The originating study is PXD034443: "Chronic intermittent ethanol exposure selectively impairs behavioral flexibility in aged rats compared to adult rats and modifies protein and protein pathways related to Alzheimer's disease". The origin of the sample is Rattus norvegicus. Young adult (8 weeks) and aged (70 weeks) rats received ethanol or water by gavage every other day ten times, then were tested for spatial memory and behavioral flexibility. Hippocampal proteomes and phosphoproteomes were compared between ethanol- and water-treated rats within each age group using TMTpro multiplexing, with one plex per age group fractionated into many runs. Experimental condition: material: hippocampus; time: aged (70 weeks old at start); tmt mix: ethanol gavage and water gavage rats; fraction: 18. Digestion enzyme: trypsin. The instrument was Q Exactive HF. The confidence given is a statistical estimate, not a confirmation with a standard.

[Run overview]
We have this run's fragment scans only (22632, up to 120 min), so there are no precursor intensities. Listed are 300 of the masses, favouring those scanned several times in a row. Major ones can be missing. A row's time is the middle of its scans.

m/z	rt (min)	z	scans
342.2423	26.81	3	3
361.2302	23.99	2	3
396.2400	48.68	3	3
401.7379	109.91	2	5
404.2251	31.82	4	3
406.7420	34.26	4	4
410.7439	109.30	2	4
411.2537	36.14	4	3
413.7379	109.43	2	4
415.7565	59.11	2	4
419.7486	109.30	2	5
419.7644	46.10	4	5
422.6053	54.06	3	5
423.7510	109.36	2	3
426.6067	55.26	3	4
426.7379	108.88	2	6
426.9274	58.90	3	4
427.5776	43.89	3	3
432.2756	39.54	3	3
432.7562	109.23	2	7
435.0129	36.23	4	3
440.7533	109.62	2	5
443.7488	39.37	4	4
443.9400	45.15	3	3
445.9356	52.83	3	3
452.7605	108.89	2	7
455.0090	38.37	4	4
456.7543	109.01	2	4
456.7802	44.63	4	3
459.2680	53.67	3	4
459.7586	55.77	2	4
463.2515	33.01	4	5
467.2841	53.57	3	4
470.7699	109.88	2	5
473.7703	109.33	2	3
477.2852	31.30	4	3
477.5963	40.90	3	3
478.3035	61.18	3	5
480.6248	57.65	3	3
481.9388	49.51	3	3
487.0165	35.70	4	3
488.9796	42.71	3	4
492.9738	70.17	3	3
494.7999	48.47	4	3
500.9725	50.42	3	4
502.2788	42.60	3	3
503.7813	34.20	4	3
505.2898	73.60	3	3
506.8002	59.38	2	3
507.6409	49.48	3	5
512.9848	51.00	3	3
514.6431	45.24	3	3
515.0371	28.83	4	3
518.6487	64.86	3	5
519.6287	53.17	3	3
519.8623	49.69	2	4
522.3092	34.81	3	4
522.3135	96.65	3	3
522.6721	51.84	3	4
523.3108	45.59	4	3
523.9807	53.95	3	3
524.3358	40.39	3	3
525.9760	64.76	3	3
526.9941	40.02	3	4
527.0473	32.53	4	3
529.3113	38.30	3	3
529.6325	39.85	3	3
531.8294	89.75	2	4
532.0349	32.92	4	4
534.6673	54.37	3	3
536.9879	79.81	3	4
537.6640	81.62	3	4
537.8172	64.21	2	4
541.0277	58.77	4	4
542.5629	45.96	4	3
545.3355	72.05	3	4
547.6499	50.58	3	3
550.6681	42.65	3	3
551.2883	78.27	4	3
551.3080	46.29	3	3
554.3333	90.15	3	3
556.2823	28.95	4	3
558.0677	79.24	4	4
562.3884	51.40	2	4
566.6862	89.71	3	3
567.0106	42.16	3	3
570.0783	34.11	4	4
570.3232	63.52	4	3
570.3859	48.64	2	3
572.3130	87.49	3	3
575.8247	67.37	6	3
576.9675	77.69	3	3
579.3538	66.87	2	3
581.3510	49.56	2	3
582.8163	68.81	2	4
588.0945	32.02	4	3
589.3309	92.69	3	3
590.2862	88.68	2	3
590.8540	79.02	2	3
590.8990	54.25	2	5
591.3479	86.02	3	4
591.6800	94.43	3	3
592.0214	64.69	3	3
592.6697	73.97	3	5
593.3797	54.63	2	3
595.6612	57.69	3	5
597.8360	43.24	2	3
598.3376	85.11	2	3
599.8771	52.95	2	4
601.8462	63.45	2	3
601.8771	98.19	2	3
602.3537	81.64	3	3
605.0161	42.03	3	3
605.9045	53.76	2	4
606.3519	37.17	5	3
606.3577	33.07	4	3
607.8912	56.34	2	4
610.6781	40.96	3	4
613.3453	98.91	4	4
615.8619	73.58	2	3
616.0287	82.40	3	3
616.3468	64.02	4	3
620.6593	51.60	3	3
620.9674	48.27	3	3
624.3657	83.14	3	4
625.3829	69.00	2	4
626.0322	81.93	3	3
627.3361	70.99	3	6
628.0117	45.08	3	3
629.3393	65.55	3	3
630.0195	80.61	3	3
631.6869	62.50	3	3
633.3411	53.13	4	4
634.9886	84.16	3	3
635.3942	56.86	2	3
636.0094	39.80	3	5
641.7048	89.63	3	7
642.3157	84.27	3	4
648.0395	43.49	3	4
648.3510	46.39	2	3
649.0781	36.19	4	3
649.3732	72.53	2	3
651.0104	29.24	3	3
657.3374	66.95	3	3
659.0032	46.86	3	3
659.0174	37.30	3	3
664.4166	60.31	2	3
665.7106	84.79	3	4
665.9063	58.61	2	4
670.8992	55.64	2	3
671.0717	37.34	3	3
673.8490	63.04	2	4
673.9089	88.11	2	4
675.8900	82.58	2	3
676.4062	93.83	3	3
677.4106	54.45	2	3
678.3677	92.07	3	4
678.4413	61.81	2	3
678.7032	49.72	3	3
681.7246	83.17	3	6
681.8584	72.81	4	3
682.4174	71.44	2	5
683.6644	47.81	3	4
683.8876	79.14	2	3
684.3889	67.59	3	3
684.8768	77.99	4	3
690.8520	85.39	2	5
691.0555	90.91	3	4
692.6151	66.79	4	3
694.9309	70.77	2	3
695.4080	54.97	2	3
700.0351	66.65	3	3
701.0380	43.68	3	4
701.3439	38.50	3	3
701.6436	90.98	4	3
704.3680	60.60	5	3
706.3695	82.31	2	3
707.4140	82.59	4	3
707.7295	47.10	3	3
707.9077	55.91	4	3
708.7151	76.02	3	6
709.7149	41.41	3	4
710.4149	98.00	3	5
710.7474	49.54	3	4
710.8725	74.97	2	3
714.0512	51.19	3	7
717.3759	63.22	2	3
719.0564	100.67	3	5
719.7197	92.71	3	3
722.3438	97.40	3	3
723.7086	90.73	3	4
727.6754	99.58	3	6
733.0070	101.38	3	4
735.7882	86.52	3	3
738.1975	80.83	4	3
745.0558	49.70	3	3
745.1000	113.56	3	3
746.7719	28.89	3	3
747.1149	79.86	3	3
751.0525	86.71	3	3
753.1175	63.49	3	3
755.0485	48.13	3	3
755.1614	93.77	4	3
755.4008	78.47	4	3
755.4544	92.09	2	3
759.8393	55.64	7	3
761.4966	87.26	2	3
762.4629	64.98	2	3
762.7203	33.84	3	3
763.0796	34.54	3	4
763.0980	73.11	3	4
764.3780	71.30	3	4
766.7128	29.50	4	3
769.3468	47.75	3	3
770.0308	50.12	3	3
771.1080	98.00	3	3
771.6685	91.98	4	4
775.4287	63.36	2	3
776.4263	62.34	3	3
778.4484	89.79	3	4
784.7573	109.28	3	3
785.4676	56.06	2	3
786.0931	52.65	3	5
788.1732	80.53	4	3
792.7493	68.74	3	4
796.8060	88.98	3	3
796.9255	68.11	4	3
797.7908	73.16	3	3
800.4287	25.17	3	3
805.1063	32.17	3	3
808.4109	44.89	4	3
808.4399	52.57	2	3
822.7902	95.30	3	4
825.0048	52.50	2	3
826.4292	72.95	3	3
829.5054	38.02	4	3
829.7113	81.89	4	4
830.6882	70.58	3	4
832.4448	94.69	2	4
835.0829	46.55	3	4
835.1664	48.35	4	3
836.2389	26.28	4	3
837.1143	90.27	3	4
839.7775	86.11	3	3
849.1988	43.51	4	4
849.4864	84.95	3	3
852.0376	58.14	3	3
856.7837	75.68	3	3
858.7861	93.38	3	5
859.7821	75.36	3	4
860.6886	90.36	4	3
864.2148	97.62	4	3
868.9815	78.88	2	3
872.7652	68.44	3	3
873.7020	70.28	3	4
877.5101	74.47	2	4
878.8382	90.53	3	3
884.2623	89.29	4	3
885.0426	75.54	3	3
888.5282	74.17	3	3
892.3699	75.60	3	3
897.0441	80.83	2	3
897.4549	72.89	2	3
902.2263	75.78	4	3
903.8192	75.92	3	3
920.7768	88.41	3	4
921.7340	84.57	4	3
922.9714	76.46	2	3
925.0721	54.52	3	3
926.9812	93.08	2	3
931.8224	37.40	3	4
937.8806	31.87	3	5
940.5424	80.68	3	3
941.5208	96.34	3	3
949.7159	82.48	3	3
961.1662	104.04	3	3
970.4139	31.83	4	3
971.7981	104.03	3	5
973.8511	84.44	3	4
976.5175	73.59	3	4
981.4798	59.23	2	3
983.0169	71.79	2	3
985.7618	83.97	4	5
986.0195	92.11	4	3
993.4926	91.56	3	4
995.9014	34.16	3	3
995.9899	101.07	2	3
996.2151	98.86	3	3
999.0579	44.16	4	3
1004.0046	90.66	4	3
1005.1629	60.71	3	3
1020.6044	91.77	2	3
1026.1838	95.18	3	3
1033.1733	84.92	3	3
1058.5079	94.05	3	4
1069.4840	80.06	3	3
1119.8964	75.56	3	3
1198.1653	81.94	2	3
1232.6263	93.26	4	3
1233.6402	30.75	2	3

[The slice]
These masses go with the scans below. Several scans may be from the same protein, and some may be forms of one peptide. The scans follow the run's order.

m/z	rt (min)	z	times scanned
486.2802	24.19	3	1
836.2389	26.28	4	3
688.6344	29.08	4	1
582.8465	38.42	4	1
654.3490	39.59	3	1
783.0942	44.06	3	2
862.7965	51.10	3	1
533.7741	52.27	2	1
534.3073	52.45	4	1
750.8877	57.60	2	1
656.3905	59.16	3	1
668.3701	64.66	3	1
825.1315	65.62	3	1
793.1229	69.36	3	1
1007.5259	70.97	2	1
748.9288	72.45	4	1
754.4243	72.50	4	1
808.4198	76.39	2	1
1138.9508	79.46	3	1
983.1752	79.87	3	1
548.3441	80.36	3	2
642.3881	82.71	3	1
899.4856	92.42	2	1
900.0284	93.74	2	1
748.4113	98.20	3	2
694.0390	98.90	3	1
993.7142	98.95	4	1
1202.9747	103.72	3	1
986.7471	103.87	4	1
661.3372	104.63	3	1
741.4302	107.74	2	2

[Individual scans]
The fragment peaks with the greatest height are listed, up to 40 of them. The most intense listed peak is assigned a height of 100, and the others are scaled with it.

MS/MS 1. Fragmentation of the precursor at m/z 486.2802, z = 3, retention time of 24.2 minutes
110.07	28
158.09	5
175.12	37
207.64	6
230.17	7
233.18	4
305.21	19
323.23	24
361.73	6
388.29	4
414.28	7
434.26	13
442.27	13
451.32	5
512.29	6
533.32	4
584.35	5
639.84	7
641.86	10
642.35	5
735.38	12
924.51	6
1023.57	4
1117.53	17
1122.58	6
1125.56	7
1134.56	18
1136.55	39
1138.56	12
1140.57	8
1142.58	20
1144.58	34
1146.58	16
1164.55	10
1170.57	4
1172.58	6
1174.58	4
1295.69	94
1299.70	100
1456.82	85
Fragment annotation: [(175.12, "y1"), (361.73, "y3^2"), (924.51, "y5"), (1023.57, "y6"), (512.29, "y6^2"), (434.26, "b1"), (533.32, "b2"), (735.38, "b4"), (584.35, "b5^2"), (641.86, "b6^2"), (158.09, "y1-17"), (1456.82, "parent"), (305.21, "whole tag")]
Top candidate: [TMTpro]-EVSDK[TMTpro]DR (90%)

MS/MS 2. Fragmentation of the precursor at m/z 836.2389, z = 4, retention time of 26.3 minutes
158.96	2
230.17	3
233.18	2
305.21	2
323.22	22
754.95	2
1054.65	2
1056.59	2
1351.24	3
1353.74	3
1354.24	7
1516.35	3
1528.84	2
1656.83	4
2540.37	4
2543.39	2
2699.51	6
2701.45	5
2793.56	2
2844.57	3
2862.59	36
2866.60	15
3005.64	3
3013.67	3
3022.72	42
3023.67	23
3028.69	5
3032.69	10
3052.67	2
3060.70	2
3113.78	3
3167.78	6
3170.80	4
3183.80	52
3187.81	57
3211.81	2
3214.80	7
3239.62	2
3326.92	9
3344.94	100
Fragment annotation: none made
Top candidate: unassigned

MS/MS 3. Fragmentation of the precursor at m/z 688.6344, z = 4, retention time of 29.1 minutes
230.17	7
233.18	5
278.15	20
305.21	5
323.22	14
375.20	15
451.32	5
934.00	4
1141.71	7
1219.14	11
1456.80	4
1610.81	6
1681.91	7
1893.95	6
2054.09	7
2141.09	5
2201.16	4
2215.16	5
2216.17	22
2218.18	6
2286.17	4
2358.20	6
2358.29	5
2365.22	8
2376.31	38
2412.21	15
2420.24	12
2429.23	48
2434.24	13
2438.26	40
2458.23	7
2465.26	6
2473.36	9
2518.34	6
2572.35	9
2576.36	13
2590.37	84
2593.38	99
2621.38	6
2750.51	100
Fragment annotation: [(451.32, "y1"), (1141.71, "y4"), (1610.81, "b8"), (305.21, "whole tag")]
Top candidate: [TMTpro]-EQENEEK[TMTpro]DK[TMTpro]EEK[TMTpro] (60%); another sequence or form (40%)

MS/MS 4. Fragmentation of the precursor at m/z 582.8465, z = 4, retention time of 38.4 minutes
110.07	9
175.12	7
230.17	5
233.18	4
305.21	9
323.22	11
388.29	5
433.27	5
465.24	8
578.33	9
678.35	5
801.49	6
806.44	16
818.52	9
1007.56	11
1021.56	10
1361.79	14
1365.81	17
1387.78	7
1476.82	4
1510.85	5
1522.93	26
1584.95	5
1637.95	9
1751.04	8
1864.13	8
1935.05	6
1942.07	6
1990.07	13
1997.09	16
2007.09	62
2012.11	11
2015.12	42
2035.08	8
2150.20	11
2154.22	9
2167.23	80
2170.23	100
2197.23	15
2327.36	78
Fragment annotation: [(175.12, "y1"), (818.52, "y4"), (1522.93, "y8"), (1637.95, "y9"), (1751.04, "y10"), (1864.13, "y11"), (465.24, "b1"), (578.33, "b2"), (806.44, "b4"), (1510.85, "b8"), (801.49, "y4-17"), (305.21, "whole tag")]
Top candidate: [TMTpro]-C[Carbamidomethyl]LLDSNAK[TMTpro]PNK[TMTpro]R (99%)

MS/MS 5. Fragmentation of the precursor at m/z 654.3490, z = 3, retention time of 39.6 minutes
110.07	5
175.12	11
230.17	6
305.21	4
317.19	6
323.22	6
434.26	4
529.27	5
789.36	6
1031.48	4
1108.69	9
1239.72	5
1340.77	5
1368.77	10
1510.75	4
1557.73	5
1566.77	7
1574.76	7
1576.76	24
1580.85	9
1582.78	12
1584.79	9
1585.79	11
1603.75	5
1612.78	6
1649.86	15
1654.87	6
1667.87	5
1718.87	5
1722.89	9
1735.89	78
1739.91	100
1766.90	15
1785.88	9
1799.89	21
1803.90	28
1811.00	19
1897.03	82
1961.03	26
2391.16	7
Fragment annotation: [(175.12, "y1"), (317.19, "y3"), (434.26, "b1"), (1108.69, "b4"), (1239.72, "b5"), (1368.77, "b6"), (529.27, "y5-64"), (789.36, "y7-64"), (1031.48, "y9-64"), (1510.75, "y10-17"), (1580.85, "b8-64"), (1340.77, "a6"), (1961.03, "parent"), (305.21, "whole tag")]
Top candidate: [TMTpro]-EK[TMTpro]LEMEM[Oxidation]EAAR (90%)

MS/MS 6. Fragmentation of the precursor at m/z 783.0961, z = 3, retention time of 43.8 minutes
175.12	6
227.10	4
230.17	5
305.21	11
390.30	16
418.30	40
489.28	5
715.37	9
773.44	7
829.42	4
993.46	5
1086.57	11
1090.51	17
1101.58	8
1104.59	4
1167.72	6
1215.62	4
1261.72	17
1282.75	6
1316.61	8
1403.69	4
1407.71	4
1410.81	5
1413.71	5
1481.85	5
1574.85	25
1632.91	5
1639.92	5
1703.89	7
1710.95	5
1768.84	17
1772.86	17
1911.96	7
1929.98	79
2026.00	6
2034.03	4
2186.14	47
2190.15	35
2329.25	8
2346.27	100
Fragment annotation: [(175.12, "y1"), (489.28, "y4"), (715.37, "y6"), (829.42, "y7"), (1261.72, "y8"), (1574.85, "y11"), (1703.89, "y12"), (1929.98, "y14"), (418.30, "b1"), (773.44, "b4"), (1086.57, "b7"), (1632.91, "b9"), (1911.96, "y14-18"), (390.30, "a1"), (227.10, "PE internal"), (305.21, "whole tag")]
Top candidate: [TMTpro]-IPEEPTDK[TMTpro]NPETVNR (99%)

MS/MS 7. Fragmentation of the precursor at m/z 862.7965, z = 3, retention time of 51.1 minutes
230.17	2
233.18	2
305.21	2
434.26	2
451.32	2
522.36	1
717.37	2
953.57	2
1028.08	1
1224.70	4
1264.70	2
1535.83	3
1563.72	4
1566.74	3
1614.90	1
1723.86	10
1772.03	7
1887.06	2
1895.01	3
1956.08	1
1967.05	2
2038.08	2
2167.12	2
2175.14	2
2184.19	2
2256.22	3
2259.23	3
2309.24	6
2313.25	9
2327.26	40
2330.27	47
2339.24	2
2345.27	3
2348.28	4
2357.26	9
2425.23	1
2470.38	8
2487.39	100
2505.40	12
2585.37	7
Fragment annotation: [(451.32, "y1"), (522.36, "y2"), (953.57, "y7"), (1224.70, "y9"), (1772.03, "y11"), (1887.06, "y12"), (434.26, "b1"), (1956.08, "y13-98"), (1028.08, "y14-98^2"), (717.37, "b4-98"), (1264.70, "b6-98"), (1535.83, "b8-98"), (1967.05, "b13-98"), (2038.08, "b14-98"), (305.21, "whole tag")]
Top candidate: [TMTpro]-EVS[Phospho]DK[TMTpro]DRDFAAAAAK[TMTpro] (85%); another sequence or form (15%)

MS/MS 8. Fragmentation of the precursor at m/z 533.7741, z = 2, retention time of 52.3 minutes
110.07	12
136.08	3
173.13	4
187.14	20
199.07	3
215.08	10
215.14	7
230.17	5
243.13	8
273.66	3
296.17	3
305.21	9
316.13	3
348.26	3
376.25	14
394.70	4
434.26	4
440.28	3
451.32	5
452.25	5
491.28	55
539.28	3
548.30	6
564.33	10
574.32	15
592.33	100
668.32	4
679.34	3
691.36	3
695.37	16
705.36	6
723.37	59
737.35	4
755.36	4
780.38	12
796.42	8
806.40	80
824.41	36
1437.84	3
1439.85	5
Fragment annotation: none made
Top candidate: no confident match

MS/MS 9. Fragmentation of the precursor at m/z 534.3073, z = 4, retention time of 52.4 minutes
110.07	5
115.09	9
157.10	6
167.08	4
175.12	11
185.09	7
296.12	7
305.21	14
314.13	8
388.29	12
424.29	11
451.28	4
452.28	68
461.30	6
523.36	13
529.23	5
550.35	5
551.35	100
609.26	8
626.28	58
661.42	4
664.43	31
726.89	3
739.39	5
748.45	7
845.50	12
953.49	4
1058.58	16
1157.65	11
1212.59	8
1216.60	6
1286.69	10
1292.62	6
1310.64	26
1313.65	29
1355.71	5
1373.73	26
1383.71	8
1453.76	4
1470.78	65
Fragment annotation: [(175.12, "y1"), (529.23, "y4"), (626.28, "y5"), (1058.58, "y6"), (1157.65, "y7"), (1286.69, "y8"), (1373.73, "y9"), (1470.78, "y10"), (452.28, "b1"), (551.35, "b2"), (664.43, "b3"), (609.26, "y5-17"), (1355.71, "y9-18"), (1453.76, "y10-17"), (726.89, "y10-18^2"), (424.29, "a1"), (523.36, "a2"), (157.10, "PS-28 internal"), (167.08, "PS-18 internal"), (185.09, "PS internal"), (296.12, "PSE-18 internal"), (314.13, "PSE internal"), (661.42, "EVK[TMTpro] internal"), (748.45, "SEVK[TMTpro] internal"), (845.50, "PSEVK[TMTpro] internal"), (110.07, "imm(H)"), (305.21, "whole tag")]
Top candidate: [TMTpro]-FVIPSEVK[TMTpro]PGC[Carbamidomethyl]HR (99%)

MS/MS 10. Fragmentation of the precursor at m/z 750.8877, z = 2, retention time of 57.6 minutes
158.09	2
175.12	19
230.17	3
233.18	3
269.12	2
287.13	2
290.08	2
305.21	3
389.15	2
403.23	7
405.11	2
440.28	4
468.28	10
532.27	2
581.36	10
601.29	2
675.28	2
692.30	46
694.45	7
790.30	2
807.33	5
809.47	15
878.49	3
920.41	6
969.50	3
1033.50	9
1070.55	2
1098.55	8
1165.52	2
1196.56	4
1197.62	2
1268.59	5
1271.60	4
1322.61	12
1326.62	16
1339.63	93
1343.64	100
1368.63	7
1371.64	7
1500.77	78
Fragment annotation: [(175.12, "y1"), (403.23, "y3"), (532.27, "y4"), (692.30, "y5"), (807.33, "y6"), (920.41, "y7"), (1033.50, "y8"), (468.28, "b1"), (581.36, "b2"), (694.45, "b3"), (809.47, "b4"), (969.50, "b5"), (1098.55, "b6"), (1197.62, "b7"), (158.09, "y1-17"), (287.13, "y2-17"), (675.28, "y5-17"), (790.30, "y6-17"), (440.28, "a1"), (1070.55, "a6"), (1500.77, "parent"), (389.15, "IDC[Carbamidomethyl] internal"), (405.11, "DC[Carbamidomethyl]E internal"), (305.21, "whole tag")]
Top candidate: [TMTpro]-YLIDC[Carbamidomethyl]EVER (99%)

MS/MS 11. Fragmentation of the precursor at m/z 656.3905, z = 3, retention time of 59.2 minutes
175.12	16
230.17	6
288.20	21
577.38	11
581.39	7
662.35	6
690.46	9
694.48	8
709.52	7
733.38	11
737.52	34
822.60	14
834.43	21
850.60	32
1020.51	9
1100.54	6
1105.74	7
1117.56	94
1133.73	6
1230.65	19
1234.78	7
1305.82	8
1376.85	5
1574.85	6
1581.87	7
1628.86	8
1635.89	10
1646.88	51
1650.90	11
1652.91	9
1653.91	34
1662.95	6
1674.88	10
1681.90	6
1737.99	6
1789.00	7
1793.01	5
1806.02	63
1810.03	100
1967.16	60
Fragment annotation: [(175.12, "y1"), (288.20, "y2"), (662.35, "y6"), (733.38, "y7"), (834.43, "y8"), (1020.51, "y9"), (1117.56, "y10"), (1230.65, "y11"), (737.52, "b1"), (850.60, "b2"), (1133.73, "b4"), (1234.78, "b5"), (1305.82, "b6"), (1376.85, "b7"), (1100.54, "y10-17"), (709.52, "a1"), (822.60, "a2"), (1105.74, "a4"), (1967.16, "parent")]
Top candidate: [TMTpro]-K[TMTpro]IPWTAASSELR (99%)

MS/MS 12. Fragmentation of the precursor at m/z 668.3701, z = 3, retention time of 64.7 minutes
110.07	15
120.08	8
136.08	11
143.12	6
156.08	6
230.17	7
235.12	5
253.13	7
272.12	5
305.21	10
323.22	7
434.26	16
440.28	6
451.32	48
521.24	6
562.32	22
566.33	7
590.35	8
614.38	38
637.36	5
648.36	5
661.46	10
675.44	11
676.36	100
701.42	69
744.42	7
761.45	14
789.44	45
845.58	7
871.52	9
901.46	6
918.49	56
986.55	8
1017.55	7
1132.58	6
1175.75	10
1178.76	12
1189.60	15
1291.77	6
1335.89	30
Fragment annotation: [(451.32, "y1"), (614.38, "y2"), (701.42, "y3"), (871.52, "y5"), (986.55, "y6"), (434.26, "b1"), (562.32, "b2"), (676.36, "b3"), (789.44, "b4"), (918.49, "b5"), (1017.55, "b6"), (1132.58, "b7"), (1189.60, "b8"), (901.46, "b5-17"), (648.36, "a3"), (761.45, "a4"), (272.12, "VDG internal"), (136.08, "imm(Y)"), (305.21, "whole tag")]
Top candidate: [TMTpro]-EQNIEVDGLSYK[TMTpro] (99%)

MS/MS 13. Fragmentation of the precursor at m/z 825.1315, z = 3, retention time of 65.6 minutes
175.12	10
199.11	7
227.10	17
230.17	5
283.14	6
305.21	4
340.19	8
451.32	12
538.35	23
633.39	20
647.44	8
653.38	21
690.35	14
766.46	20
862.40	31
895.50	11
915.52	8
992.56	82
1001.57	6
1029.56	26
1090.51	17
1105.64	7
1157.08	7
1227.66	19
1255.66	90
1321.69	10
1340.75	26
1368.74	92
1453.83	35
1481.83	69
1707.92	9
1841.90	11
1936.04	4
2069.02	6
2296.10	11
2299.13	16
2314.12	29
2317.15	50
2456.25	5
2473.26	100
Fragment annotation: [(451.32, "y1"), (538.35, "y2"), (653.38, "y3"), (766.46, "y4"), (895.50, "y5"), (992.56, "y6"), (1105.64, "y7"), (1029.56, "b7"), (1255.66, "b9"), (1368.74, "b10"), (1481.83, "b11"), (1707.92, "b13"), (1936.04, "b15"), (1001.57, "a7"), (1227.66, "a9"), (1340.75, "a10"), (1453.83, "a11"), (199.11, "PE-28 internal"), (227.10, "PE internal"), (340.19, "PEL internal"), (305.21, "whole tag")]
Top candidate: [TMTpro]-SRPASPEPELLPELDSK[TMTpro] (99%)

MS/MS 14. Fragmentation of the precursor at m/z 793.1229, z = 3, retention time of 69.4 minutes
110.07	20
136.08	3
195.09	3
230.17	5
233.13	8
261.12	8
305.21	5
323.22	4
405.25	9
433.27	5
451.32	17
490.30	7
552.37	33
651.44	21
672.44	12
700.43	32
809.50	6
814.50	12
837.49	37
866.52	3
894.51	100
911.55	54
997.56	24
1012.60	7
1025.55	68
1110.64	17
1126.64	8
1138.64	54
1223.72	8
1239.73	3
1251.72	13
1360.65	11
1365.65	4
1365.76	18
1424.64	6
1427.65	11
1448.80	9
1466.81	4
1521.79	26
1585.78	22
Fragment annotation: [(451.32, "y1"), (552.37, "y2"), (651.44, "y3"), (814.50, "y4"), (911.55, "y5"), (1012.60, "y6"), (1126.64, "y7"), (1239.73, "y8"), (433.27, "b1"), (490.30, "b2"), (700.43, "b4"), (837.49, "b5"), (894.51, "b6"), (1025.55, "b7"), (1138.64, "b8"), (1251.72, "b9"), (1365.76, "b10"), (1466.81, "b11"), (1448.80, "b11-18"), (672.44, "a4"), (809.50, "a5"), (866.52, "a6"), (997.56, "a7"), (1110.64, "a8"), (1223.72, "a9"), (195.09, "HG internal"), (233.13, "PY-28 internal"), (261.12, "PY internal"), (110.07, "imm(H)"), (136.08, "imm(Y)"), (305.21, "whole tag")]
Top candidate: [TMTpro]-QGPLHGMLINTPYVTK[TMTpro] (99%)

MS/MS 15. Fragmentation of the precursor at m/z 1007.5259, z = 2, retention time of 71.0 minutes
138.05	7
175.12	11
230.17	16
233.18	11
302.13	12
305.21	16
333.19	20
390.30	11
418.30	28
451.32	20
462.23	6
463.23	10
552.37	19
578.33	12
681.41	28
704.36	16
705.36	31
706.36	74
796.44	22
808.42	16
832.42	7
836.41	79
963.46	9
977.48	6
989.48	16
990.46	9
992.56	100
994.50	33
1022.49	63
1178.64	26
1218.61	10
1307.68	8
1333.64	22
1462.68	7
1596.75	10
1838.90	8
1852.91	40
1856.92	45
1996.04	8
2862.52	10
Fragment annotation: [(451.32, "y1"), (552.37, "y2"), (681.41, "y3"), (796.44, "y4"), (992.56, "y6"), (1178.64, "y7"), (1307.68, "y8"), (1596.75, "y10"), (418.30, "b1"), (578.33, "b2"), (836.41, "b4"), (1022.49, "b5"), (1218.61, "b7"), (1333.64, "b8"), (1462.68, "b9"), (390.30, "a1"), (808.42, "a4"), (994.50, "a5"), (305.21, "whole tag")]
Top candidate: [TMTpro]-LC[Carbamidomethyl]EEWPVDETK[TMTpro] (99%)

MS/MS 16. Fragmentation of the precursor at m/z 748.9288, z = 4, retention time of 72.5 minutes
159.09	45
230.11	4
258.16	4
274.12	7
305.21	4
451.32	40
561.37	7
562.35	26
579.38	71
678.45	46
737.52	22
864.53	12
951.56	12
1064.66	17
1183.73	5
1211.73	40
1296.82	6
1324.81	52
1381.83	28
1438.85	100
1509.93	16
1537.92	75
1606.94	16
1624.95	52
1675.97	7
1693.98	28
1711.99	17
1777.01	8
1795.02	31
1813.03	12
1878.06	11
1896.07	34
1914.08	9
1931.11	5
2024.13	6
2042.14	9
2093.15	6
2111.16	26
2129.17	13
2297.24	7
Fragment annotation: [(451.32, "y1"), (579.38, "y2"), (678.45, "y3"), (864.53, "y4"), (951.56, "y5"), (737.52, "b1"), (1064.66, "b4"), (1211.73, "b5"), (1324.81, "b6"), (1381.83, "b7"), (1438.85, "b8"), (1537.92, "b9"), (1624.95, "b10"), (1711.99, "b11"), (1813.03, "b12"), (1914.08, "b13"), (2042.14, "b14"), (2129.17, "b15"), (561.37, "y2-18"), (562.35, "y2-17"), (1606.94, "b10-18"), (1693.98, "b11-18"), (1795.02, "b12-18"), (1896.07, "b13-18"), (2024.13, "b14-18"), (2111.16, "b15-18"), (2297.24, "b16-18"), (1183.73, "a5"), (1296.82, "a6"), (1509.93, "a9"), (230.11, "TQ internal"), (274.12, "SW internal"), (159.09, "imm(W)"), (305.21, "whole tag")]
Top candidate: [TMTpro]-K[TMTpro]PTEFIGGVSSTTQSWVQK[TMTpro] (99%)

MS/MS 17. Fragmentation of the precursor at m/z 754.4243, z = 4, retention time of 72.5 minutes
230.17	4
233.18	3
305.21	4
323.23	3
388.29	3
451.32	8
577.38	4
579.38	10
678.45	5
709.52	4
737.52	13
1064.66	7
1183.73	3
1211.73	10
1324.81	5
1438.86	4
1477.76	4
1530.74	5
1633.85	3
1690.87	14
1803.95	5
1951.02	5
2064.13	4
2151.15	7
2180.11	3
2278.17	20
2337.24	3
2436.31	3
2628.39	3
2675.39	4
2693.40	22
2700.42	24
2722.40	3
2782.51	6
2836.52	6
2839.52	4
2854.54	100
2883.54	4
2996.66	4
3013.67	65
Fragment annotation: none made
Top candidate: unidentified

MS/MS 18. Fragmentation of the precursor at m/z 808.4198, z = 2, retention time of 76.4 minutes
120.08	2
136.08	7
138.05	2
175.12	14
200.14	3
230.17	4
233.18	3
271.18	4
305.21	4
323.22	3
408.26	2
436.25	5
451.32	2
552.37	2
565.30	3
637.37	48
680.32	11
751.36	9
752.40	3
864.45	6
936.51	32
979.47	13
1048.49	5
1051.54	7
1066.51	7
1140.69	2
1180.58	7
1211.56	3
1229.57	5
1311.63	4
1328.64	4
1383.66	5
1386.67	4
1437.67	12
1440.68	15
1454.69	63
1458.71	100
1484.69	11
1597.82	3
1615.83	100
Fragment annotation: [(175.12, "y1"), (637.37, "y5"), (752.40, "y6"), (936.51, "y8"), (1051.54, "y9"), (1180.58, "y10"), (436.25, "b1"), (565.30, "b2"), (680.32, "b3"), (751.36, "b4"), (864.45, "b5"), (979.47, "b6"), (1066.51, "b7"), (1229.57, "b8"), (1328.64, "b9"), (271.18, "y2-17"), (1048.49, "b7-18"), (1211.56, "b8-18"), (408.26, "a1"), (1615.83, "parent"), (136.08, "imm(Y)"), (305.21, "whole tag")]
Top candidate: [TMTpro]-MEDALDSYVIR (99%)

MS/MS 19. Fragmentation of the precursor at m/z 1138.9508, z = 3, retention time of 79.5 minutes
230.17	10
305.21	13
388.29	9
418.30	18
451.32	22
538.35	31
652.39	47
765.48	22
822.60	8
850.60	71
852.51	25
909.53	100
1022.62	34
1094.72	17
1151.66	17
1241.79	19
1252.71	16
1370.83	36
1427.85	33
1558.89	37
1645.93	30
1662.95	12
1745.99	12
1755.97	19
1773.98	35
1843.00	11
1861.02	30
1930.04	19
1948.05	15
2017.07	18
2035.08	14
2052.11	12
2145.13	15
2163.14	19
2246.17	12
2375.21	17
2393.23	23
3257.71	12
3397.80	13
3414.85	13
Fragment annotation: [(451.32, "y1"), (538.35, "y2"), (652.39, "y3"), (765.48, "y4"), (852.51, "y5"), (909.53, "y6"), (1022.62, "y7"), (1151.66, "y8"), (1252.71, "y9"), (418.30, "b1"), (850.60, "b2"), (1094.72, "b4"), (1241.79, "b5"), (1370.83, "b6"), (1427.85, "b7"), (1558.89, "b8"), (1645.93, "b9"), (1773.98, "b10"), (1861.02, "b11"), (1948.05, "b12"), (2035.08, "b13"), (2163.14, "b14"), (2393.23, "b16"), (1755.97, "b10-18"), (1843.00, "b11-18"), (1930.04, "b12-18"), (2017.07, "b13-18"), (2145.13, "b14-18"), (2246.17, "b15-18"), (2375.21, "b16-18"), (822.60, "a2"), (1745.99, "a10"), (3414.85, "parent"), (305.21, "whole tag")]
Top candidate: [TMTpro]-LK[TMTpro]PFFEGMSQSSSQTEIGSLNSK[TMTpro] (99%)

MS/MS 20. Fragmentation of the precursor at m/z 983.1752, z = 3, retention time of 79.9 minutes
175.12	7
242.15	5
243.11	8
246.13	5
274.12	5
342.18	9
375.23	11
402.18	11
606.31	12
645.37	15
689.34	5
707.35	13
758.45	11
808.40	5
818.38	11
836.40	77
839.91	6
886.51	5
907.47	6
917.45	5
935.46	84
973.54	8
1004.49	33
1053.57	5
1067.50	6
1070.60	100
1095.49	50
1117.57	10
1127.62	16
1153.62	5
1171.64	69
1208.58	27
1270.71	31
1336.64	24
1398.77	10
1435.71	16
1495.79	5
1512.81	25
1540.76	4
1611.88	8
Fragment annotation: [(175.12, "y1"), (375.23, "y3"), (645.37, "y6"), (758.45, "y7"), (886.51, "y8"), (973.54, "y9"), (1070.60, "y10"), (1171.64, "y11"), (1270.71, "y12"), (1398.77, "y13"), (1512.81, "y14"), (1611.88, "y15"), (606.31, "b3"), (707.35, "b4"), (836.40, "b5"), (935.46, "b6"), (1095.49, "b7"), (1208.58, "b8"), (1336.64, "b9"), (1435.71, "b10"), (1053.57, "y10-17"), (1153.62, "y11-18"), (1495.79, "y14-17"), (689.34, "b4-18"), (818.38, "b5-18"), (917.45, "b6-18"), (808.40, "a5"), (907.47, "a6"), (1067.50, "a7"), (242.15, "LQ internal"), (243.11, "NQ internal"), (246.13, "C[Carbamidomethyl]L-28 internal"), (274.12, "C[Carbamidomethyl]L internal"), (342.18, "QVN internal"), (402.18, "C[Carbamidomethyl]LQ internal")]
Top candidate: [TMTpro]-GEDTEVC[Carbamidomethyl]LQVNQVTPSQLGNVSLR (99%)

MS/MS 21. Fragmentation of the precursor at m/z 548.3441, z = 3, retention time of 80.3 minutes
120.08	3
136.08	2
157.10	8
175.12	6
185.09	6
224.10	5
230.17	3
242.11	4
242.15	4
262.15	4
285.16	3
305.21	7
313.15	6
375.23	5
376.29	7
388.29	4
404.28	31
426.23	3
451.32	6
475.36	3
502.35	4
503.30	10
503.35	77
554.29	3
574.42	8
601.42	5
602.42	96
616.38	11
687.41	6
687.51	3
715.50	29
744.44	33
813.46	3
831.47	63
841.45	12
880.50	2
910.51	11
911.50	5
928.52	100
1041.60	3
Fragment annotation: [(175.12, "y1"), (262.15, "y2"), (375.23, "y3"), (503.30, "y4"), (616.38, "y5"), (687.41, "y6"), (744.44, "y7"), (831.47, "y8"), (928.52, "y9"), (1041.60, "y10"), (404.28, "b1"), (503.35, "b2"), (602.42, "b3"), (715.50, "b4"), (813.46, "y8-18"), (910.51, "y9-18"), (911.50, "y9-17"), (376.29, "a1"), (475.36, "a2"), (574.42, "a3"), (687.51, "a4"), (157.10, "PS-28 internal"), (185.09, "PS internal"), (224.10, "PSG-18 internal"), (242.11, "PSG internal"), (242.15, "LQ internal"), (313.15, "PSGA internal"), (426.23, "PSGAL internal"), (554.29, "PSGALQ internal"), (305.21, "whole tag")]
Top candidate: [TMTpro]-VVVLPSGALQISR (99%)

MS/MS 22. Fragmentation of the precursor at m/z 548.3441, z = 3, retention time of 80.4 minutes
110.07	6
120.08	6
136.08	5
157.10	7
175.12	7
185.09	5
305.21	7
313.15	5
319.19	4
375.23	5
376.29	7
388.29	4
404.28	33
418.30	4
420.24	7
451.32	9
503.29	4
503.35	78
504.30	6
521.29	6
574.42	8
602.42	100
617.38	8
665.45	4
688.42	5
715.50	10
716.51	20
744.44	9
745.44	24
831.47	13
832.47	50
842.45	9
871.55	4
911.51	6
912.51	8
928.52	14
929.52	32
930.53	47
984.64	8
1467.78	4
Same precursor as scan 21 and at about the same time. Recurring here: scan 21's b3, b4, y1, y3, y4, y7, y8 and y9.
Fragment annotation: [(175.12, "y1"), (375.23, "y3"), (503.29, "y4"), (744.44, "y7"), (831.47, "y8"), (928.52, "y9"), (404.28, "b1"), (503.35, "b2"), (602.42, "b3"), (715.50, "b4"), (376.29, "a1"), (574.42, "a3"), (157.10, "PS-28 internal"), (185.09, "PS internal"), (313.15, "PSGA internal"), (305.21, "whole tag")]
Top candidate: [TMTpro]-VVVLPSGALQISR (99%)

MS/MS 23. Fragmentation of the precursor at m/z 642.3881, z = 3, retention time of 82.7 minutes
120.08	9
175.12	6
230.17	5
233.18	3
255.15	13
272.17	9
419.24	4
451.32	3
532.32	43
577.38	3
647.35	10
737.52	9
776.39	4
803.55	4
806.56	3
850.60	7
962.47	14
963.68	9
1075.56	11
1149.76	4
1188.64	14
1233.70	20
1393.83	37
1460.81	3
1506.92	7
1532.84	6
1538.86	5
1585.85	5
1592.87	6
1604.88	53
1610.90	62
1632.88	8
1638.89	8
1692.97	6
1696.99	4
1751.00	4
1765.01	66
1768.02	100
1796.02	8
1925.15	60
Fragment annotation: [(175.12, "y1"), (272.17, "y2"), (419.24, "y3"), (532.32, "y4"), (647.35, "y5"), (776.39, "y6"), (962.47, "y7"), (1075.56, "y8"), (1188.64, "y9"), (737.52, "b1"), (850.60, "b2"), (963.68, "b3"), (1149.76, "b4"), (1393.83, "b6"), (1506.92, "b7"), (255.15, "y2-17"), (1925.15, "parent"), (120.08, "imm(F)")]
Top candidate: [TMTpro]-K[TMTpro]IIWEDIFPR (99%)

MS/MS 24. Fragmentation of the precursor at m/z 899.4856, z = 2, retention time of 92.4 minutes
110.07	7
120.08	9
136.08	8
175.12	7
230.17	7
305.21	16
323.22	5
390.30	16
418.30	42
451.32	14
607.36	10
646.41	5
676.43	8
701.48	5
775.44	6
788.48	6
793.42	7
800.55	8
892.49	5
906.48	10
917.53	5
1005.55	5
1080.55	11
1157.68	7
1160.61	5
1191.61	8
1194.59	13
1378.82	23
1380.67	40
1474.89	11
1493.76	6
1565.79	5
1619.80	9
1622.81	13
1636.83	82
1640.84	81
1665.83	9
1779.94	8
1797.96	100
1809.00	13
Fragment annotation: [(175.12, "y1"), (607.36, "y5"), (793.42, "y7"), (892.49, "y8"), (1080.55, "y10"), (1194.59, "y11"), (1380.67, "y12"), (418.30, "b1"), (775.44, "b4"), (906.48, "b5"), (1005.55, "b6"), (1191.61, "b8"), (390.30, "a1"), (1797.96, "parent"), (136.08, "imm(Y)"), (305.21, "whole tag")]
Top candidate: [TMTpro]-IWNGMVGELVYGR (99%)

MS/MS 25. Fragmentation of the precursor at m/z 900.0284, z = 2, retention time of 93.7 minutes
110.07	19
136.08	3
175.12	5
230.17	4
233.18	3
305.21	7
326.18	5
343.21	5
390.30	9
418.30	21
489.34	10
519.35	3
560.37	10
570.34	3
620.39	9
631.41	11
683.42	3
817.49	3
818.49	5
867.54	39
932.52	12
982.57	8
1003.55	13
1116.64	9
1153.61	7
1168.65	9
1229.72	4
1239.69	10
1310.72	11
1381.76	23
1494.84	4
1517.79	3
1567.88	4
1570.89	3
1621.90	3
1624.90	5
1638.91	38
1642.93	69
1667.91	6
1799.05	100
Fragment annotation: [(175.12, "y1"), (343.21, "y3"), (570.34, "y5"), (683.42, "y6"), (867.54, "y8"), (982.57, "y9"), (1168.65, "y10"), (1239.69, "y11"), (1310.72, "y12"), (1381.76, "y13"), (418.30, "b1"), (489.34, "b2"), (560.37, "b3"), (631.41, "b4"), (817.49, "b5"), (932.52, "b6"), (1003.55, "b7"), (1116.64, "b8"), (1229.72, "b9"), (326.18, "y3-17"), (390.30, "a1"), (1799.05, "parent"), (305.21, "whole tag")]
Top candidate: [TMTpro]-LAAAWDALIVQPAR (99%)

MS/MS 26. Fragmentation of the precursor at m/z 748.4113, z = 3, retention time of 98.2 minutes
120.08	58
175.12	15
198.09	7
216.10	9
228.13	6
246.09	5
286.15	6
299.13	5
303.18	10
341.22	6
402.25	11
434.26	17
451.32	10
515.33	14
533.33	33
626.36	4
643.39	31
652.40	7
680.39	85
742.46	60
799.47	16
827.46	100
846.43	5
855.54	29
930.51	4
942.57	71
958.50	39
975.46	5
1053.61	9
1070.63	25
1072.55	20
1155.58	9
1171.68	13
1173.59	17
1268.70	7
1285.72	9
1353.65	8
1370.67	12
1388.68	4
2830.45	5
Fragment annotation: [(175.12, "y1"), (303.18, "y2"), (402.25, "y3"), (515.33, "y4"), (643.39, "y5"), (742.46, "y6"), (855.54, "y7"), (942.57, "y8"), (1070.63, "y9"), (1171.68, "y10"), (1285.72, "y11"), (434.26, "b1"), (533.33, "b2"), (680.39, "b3"), (827.46, "b4"), (958.50, "b5"), (1072.55, "b6"), (1173.59, "b7"), (1388.68, "b9"), (286.15, "y2-17"), (626.36, "y5-17"), (1053.61, "y9-17"), (1268.70, "y11-17"), (1155.58, "b7-18"), (1370.67, "b9-18"), (652.40, "a3"), (799.47, "a4"), (930.51, "a5"), (198.09, "NT-18 internal"), (216.10, "NT internal"), (228.13, "VQ internal"), (246.09, "MN internal"), (341.22, "IVQ internal"), (120.08, "imm(F)")]
Top candidate: [TMTpro]-EVFFMNTQSIVQLVQR (99%)

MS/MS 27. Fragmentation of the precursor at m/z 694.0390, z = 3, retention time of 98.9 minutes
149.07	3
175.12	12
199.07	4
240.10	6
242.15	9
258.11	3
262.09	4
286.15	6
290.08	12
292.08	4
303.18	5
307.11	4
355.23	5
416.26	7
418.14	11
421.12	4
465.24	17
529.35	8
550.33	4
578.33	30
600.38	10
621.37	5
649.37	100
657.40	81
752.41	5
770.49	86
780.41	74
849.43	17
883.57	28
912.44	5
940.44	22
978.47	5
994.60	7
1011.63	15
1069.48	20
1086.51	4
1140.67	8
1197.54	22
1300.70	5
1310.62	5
Fragment annotation: [(175.12, "y1"), (303.18, "y2"), (416.26, "y3"), (529.35, "y4"), (600.38, "y5"), (657.40, "y6"), (770.49, "y7"), (883.57, "y8"), (1011.63, "y9"), (1140.67, "y10"), (1300.70, "y11"), (465.24, "b1"), (578.33, "b2"), (649.37, "b3"), (780.41, "b4"), (940.44, "b5"), (1069.48, "b6"), (1197.54, "b7"), (1310.62, "b8"), (286.15, "y2-17"), (994.60, "y9-17"), (550.33, "a2"), (621.37, "a3"), (752.41, "a4"), (912.44, "a5"), (240.10, "EQ-18 internal"), (242.15, "QI internal"), (258.11, "EQ internal"), (262.09, "C[Carbamidomethyl]E-28 internal"), (290.08, "C[Carbamidomethyl]E internal"), (292.08, "MC[Carbamidomethyl] internal"), (355.23, "QIL internal"), (418.14, "C[Carbamidomethyl]EQ internal"), (421.12, "MC[Carbamidomethyl]E internal")]
Top candidate: [TMTpro]-C[Carbamidomethyl]LAMC[Carbamidomethyl]EQILGALLQR (99%)

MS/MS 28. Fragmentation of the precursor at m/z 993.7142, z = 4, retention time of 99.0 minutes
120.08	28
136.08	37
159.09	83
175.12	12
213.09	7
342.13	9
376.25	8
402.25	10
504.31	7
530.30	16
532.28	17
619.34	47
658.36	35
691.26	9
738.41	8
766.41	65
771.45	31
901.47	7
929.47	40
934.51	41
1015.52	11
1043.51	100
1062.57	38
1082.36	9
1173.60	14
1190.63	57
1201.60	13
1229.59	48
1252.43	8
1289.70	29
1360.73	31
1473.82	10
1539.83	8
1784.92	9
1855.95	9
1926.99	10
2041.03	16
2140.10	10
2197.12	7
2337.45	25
Fragment annotation: [(175.12, "y1"), (402.25, "y3"), (530.30, "y4"), (658.36, "y5"), (771.45, "y6"), (934.51, "y7"), (1062.57, "y8"), (1190.63, "y9"), (1289.70, "y10"), (1360.73, "y11"), (1473.82, "y12"), (376.25, "b1"), (504.31, "b2"), (619.34, "b3"), (766.41, "b4"), (929.47, "b5"), (1043.51, "b6"), (1229.59, "b7"), (1173.60, "y9-17"), (738.41, "a4"), (901.47, "a5"), (1015.52, "a6"), (1201.60, "a7"), (213.09, "PD internal"), (342.13, "PDE internal"), (691.26, "PDESFD internal"), (120.08, "imm(F)"), (136.08, "imm(Y)"), (159.09, "imm(W)")]
Top candidate: [TMTpro]-AQDFYNWPDESFDEM[Oxidation]DSTLAVQQYIQQNIR (99%)

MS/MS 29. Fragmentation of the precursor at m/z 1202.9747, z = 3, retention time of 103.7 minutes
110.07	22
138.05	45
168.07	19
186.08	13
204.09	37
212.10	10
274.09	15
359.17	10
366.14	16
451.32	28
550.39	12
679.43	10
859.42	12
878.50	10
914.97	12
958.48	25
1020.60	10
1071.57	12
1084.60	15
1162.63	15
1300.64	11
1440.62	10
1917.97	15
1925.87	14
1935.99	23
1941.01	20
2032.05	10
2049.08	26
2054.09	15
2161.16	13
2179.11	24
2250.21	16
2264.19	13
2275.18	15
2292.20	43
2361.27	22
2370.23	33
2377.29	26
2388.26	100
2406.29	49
Fragment annotation: [(451.32, "y1"), (550.39, "y2"), (679.43, "y3"), (1020.60, "y6"), (1162.63, "b9")]
Top candidate: [TMTpro]-VTLSGDVGELASGDPGLDDLDAALNNLEVK[TMTpro] at M+1 (60%); another sequence or form (40%)

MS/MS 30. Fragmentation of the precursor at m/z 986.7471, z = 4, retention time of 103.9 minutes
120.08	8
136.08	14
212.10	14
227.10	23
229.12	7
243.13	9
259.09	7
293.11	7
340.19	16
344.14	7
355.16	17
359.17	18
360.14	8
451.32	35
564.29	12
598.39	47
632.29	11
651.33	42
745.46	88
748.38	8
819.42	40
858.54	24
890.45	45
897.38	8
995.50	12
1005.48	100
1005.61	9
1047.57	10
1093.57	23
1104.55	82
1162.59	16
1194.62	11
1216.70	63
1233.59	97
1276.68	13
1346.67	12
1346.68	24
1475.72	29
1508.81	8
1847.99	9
Fragment annotation: [(451.32, "y1"), (598.39, "y2"), (745.46, "y3"), (858.54, "y4"), (1005.61, "y5"), (1216.70, "y7"), (1508.81, "y9"), (1847.99, "y12"), (564.29, "b3"), (651.33, "b4"), (748.38, "b5"), (819.42, "b6"), (890.45, "b7"), (1005.48, "b8"), (1104.55, "b9"), (1233.59, "b10"), (1346.68, "b11"), (1475.72, "b12"), (212.10, "PN internal"), (227.10, "EP internal"), (229.12, "VE internal"), (243.13, "EI internal"), (259.09, "EE internal"), (293.11, "EY internal"), (340.19, "PEI internal"), (344.14, "DVE internal"), (355.16, "PAAD internal"), (359.17, "PNF internal"), (360.14, "TEE internal"), (632.29, "PEIYE internal"), (120.08, "imm(F)"), (136.08, "imm(Y)")]
Top candidate: [TMTpro]-GSDSPAADVEIEYVTEEPEIYEPNFIFFK[TMTpro] (99%)

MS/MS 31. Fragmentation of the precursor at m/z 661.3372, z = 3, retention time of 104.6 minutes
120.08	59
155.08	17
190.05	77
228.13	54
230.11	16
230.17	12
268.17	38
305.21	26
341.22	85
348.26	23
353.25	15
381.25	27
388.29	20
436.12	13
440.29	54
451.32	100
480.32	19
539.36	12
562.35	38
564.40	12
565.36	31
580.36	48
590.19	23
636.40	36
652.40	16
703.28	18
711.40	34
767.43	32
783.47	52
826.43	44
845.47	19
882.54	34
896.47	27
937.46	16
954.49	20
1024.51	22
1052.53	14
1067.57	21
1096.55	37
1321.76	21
Fragment annotation: [(451.32, "y1"), (580.36, "y2"), (711.40, "y3"), (826.43, "y4"), (954.49, "y5"), (1067.57, "y6"), (190.05, "b1"), (436.12, "b3"), (590.19, "b5"), (703.28, "b6"), (562.35, "y2-18"), (937.46, "y5-17"), (268.17, "PGL internal"), (341.22, "VLQ internal"), (381.25, "PGLL internal"), (480.32, "PGLLV internal"), (305.21, "whole tag")]
Top candidate: [Acetyl]-M[Oxidation]MDPGLLVLQDMEK[TMTpro] (95%)

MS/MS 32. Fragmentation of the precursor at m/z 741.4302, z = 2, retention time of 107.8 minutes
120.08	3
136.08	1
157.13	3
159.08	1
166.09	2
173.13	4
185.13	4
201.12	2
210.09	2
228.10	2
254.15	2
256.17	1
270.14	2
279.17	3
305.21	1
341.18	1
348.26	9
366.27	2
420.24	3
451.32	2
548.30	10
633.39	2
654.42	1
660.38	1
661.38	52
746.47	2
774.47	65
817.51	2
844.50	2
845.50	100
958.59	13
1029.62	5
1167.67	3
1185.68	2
Fragment annotation: [(166.09, "y1"), (279.17, "y2"), (420.24, "b1"), (548.30, "b2"), (661.38, "b3"), (774.47, "b4"), (845.50, "b5"), (958.59, "b6"), (1029.62, "b7"), (1185.68, "b9-18"), (633.39, "a3"), (746.47, "a4"), (817.51, "a5"), (157.13, "LA-28 internal"), (159.08, "AS internal"), (173.13, "SL-28 internal"), (185.13, "LA internal"), (201.12, "SL internal"), (256.17, "AIA internal"), (120.08, "imm(F)"), (305.21, "whole tag")]
Top candidate: [TMTpro]-DQLLAIASSLF (99%)

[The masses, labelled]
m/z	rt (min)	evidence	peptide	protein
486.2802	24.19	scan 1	[TMTpro]-EVSDK[TMTpro]DR	Epb41l3
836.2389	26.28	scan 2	unknown	-
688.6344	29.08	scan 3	[TMTpro]-EQENEEK[TMTpro]DK[TMTpro]EEK[TMTpro] (uncertain)	Ppp1r12a, if the peptide is right
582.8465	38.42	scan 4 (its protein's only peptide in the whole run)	[TMTpro]-C[Carbamidomethyl]LLDSNAK[TMTpro]PNK[TMTpro]R	Ankrd27 (rests on one peptide)
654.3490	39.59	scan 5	[TMTpro]-EK[TMTpro]LEMEM[Oxidation]EAAR	Nono
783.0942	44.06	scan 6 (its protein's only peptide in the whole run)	[TMTpro]-IPEEPTDK[TMTpro]NPETVNR	Mlip (rests on one peptide)
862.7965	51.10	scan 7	[TMTpro]-EVS[Phospho]DK[TMTpro]DRDFAAAAAK[TMTpro]	Epb41l3
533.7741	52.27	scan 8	unknown	-
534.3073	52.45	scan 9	[TMTpro]-FVIPSEVK[TMTpro]PGC[Carbamidomethyl]HR	Bltp3b
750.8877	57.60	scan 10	[TMTpro]-YLIDC[Carbamidomethyl]EVER	Gria3
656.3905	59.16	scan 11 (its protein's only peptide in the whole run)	[TMTpro]-K[TMTpro]IPWTAASSELR	Slirp (rests on one peptide)
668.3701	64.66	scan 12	[TMTpro]-EQNIEVDGLSYK[TMTpro]	Dcc
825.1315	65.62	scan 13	[TMTpro]-SRPASPEPELLPELDSK[TMTpro]	Kif1a
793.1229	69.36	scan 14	[TMTpro]-QGPLHGMLINTPYVTK[TMTpro]	Acaca
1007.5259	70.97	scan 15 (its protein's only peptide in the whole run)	[TMTpro]-LC[Carbamidomethyl]EEWPVDETK[TMTpro]	Uqcc2 (rests on one peptide)
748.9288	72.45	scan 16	[TMTpro]-K[TMTpro]PTEFIGGVSSTTQSWVQK[TMTpro]	Epb41l3
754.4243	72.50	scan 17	unknown	-
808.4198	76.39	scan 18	[TMTpro]-MEDALDSYVIR	Pcca
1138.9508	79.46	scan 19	[TMTpro]-LK[TMTpro]PFFEGMSQSSSQTEIGSLNSK[TMTpro]	Pacs1
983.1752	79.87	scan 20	[TMTpro]-GEDTEVC[Carbamidomethyl]LQVNQVTPSQLGNVSLR	Bltp3b
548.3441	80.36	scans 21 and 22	[TMTpro]-VVVLPSGALQISR	Dcc
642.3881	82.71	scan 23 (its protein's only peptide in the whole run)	[TMTpro]-K[TMTpro]IIWEDIFPR	Agl (rests on one peptide)
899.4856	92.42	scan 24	[TMTpro]-IWNGMVGELVYGR	Gria3
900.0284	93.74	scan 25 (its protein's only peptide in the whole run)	[TMTpro]-LAAAWDALIVQPAR	Adpgk (rests on one peptide)
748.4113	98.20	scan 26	[TMTpro]-EVFFMNTQSIVQLVQR	Acaca
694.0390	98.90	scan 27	[TMTpro]-C[Carbamidomethyl]LAMC[Carbamidomethyl]EQILGALLQR	Renbp
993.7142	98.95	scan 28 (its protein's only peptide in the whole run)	[TMTpro]-AQDFYNWPDESFDEM[Oxidation]DSTLAVQQYIQQNIR	Mob4 (rests on one peptide)
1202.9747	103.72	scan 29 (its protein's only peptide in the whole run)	[TMTpro]-VTLSGDVGELASGDPGLDDLDAALNNLEVK[TMTpro] at M+1 (uncertain)	Fermt3, if the peptide is right (rests on one peptide)
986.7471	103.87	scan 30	[TMTpro]-GSDSPAADVEIEYVTEEPEIYEPNFIFFK[TMTpro]	Sf3b2
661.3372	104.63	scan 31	[Acetyl]-M[Oxidation]MDPGLLVLQDMEK[TMTpro]	Renbp
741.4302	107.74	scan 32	[TMTpro]-DQLLAIASSLF	Pcca

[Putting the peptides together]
- Scans 1, 7 and 16: 3 peptides of Erythrocyte membrane protein band 4.1-like 3 (Epb41l3, A6KF70). These scans cover residues 64-78 and 823-841 of its 1105 residues.
- Scans 9 and 20: 2 peptides of Similar to CG31653-PA, isoform CRA_a (Bltp3b, A6IFS5). These scans cover residues 582-594 and 1206-1229 of its 1467 residues.
- Scans 10 and 24: 2 peptides of Glutamate receptor 3 (Gria3, P19492). These scans cover residues 211-219 and 483-495 of its 888 residues.
- Scans 12, 21 and 22: 2 peptides of Netrin receptor DCC (Dcc, Q63155). These scans cover residues 189-201 and 573-584 of its 1445 residues.
- Scans 14 and 26: 2 peptides of Acetyl-CoA carboxylase 1 (Acaca, P11497). These scans cover residues 958-973 and 1564-1579 of its 2345 residues.
- Scans 18 and 32: 2 peptides of Propionyl-CoA carboxylase alpha chain, mitochondrial (Pcca, P14882). These scans cover residues 475-485 and 532-542 of its 737 residues.
- Scans 27 and 31: 2 peptides of N-acylglucosamine 2-epimerase (Renbp, A6KRT2). These scans cover residues 1-14 and 397-411 of its 430 residues.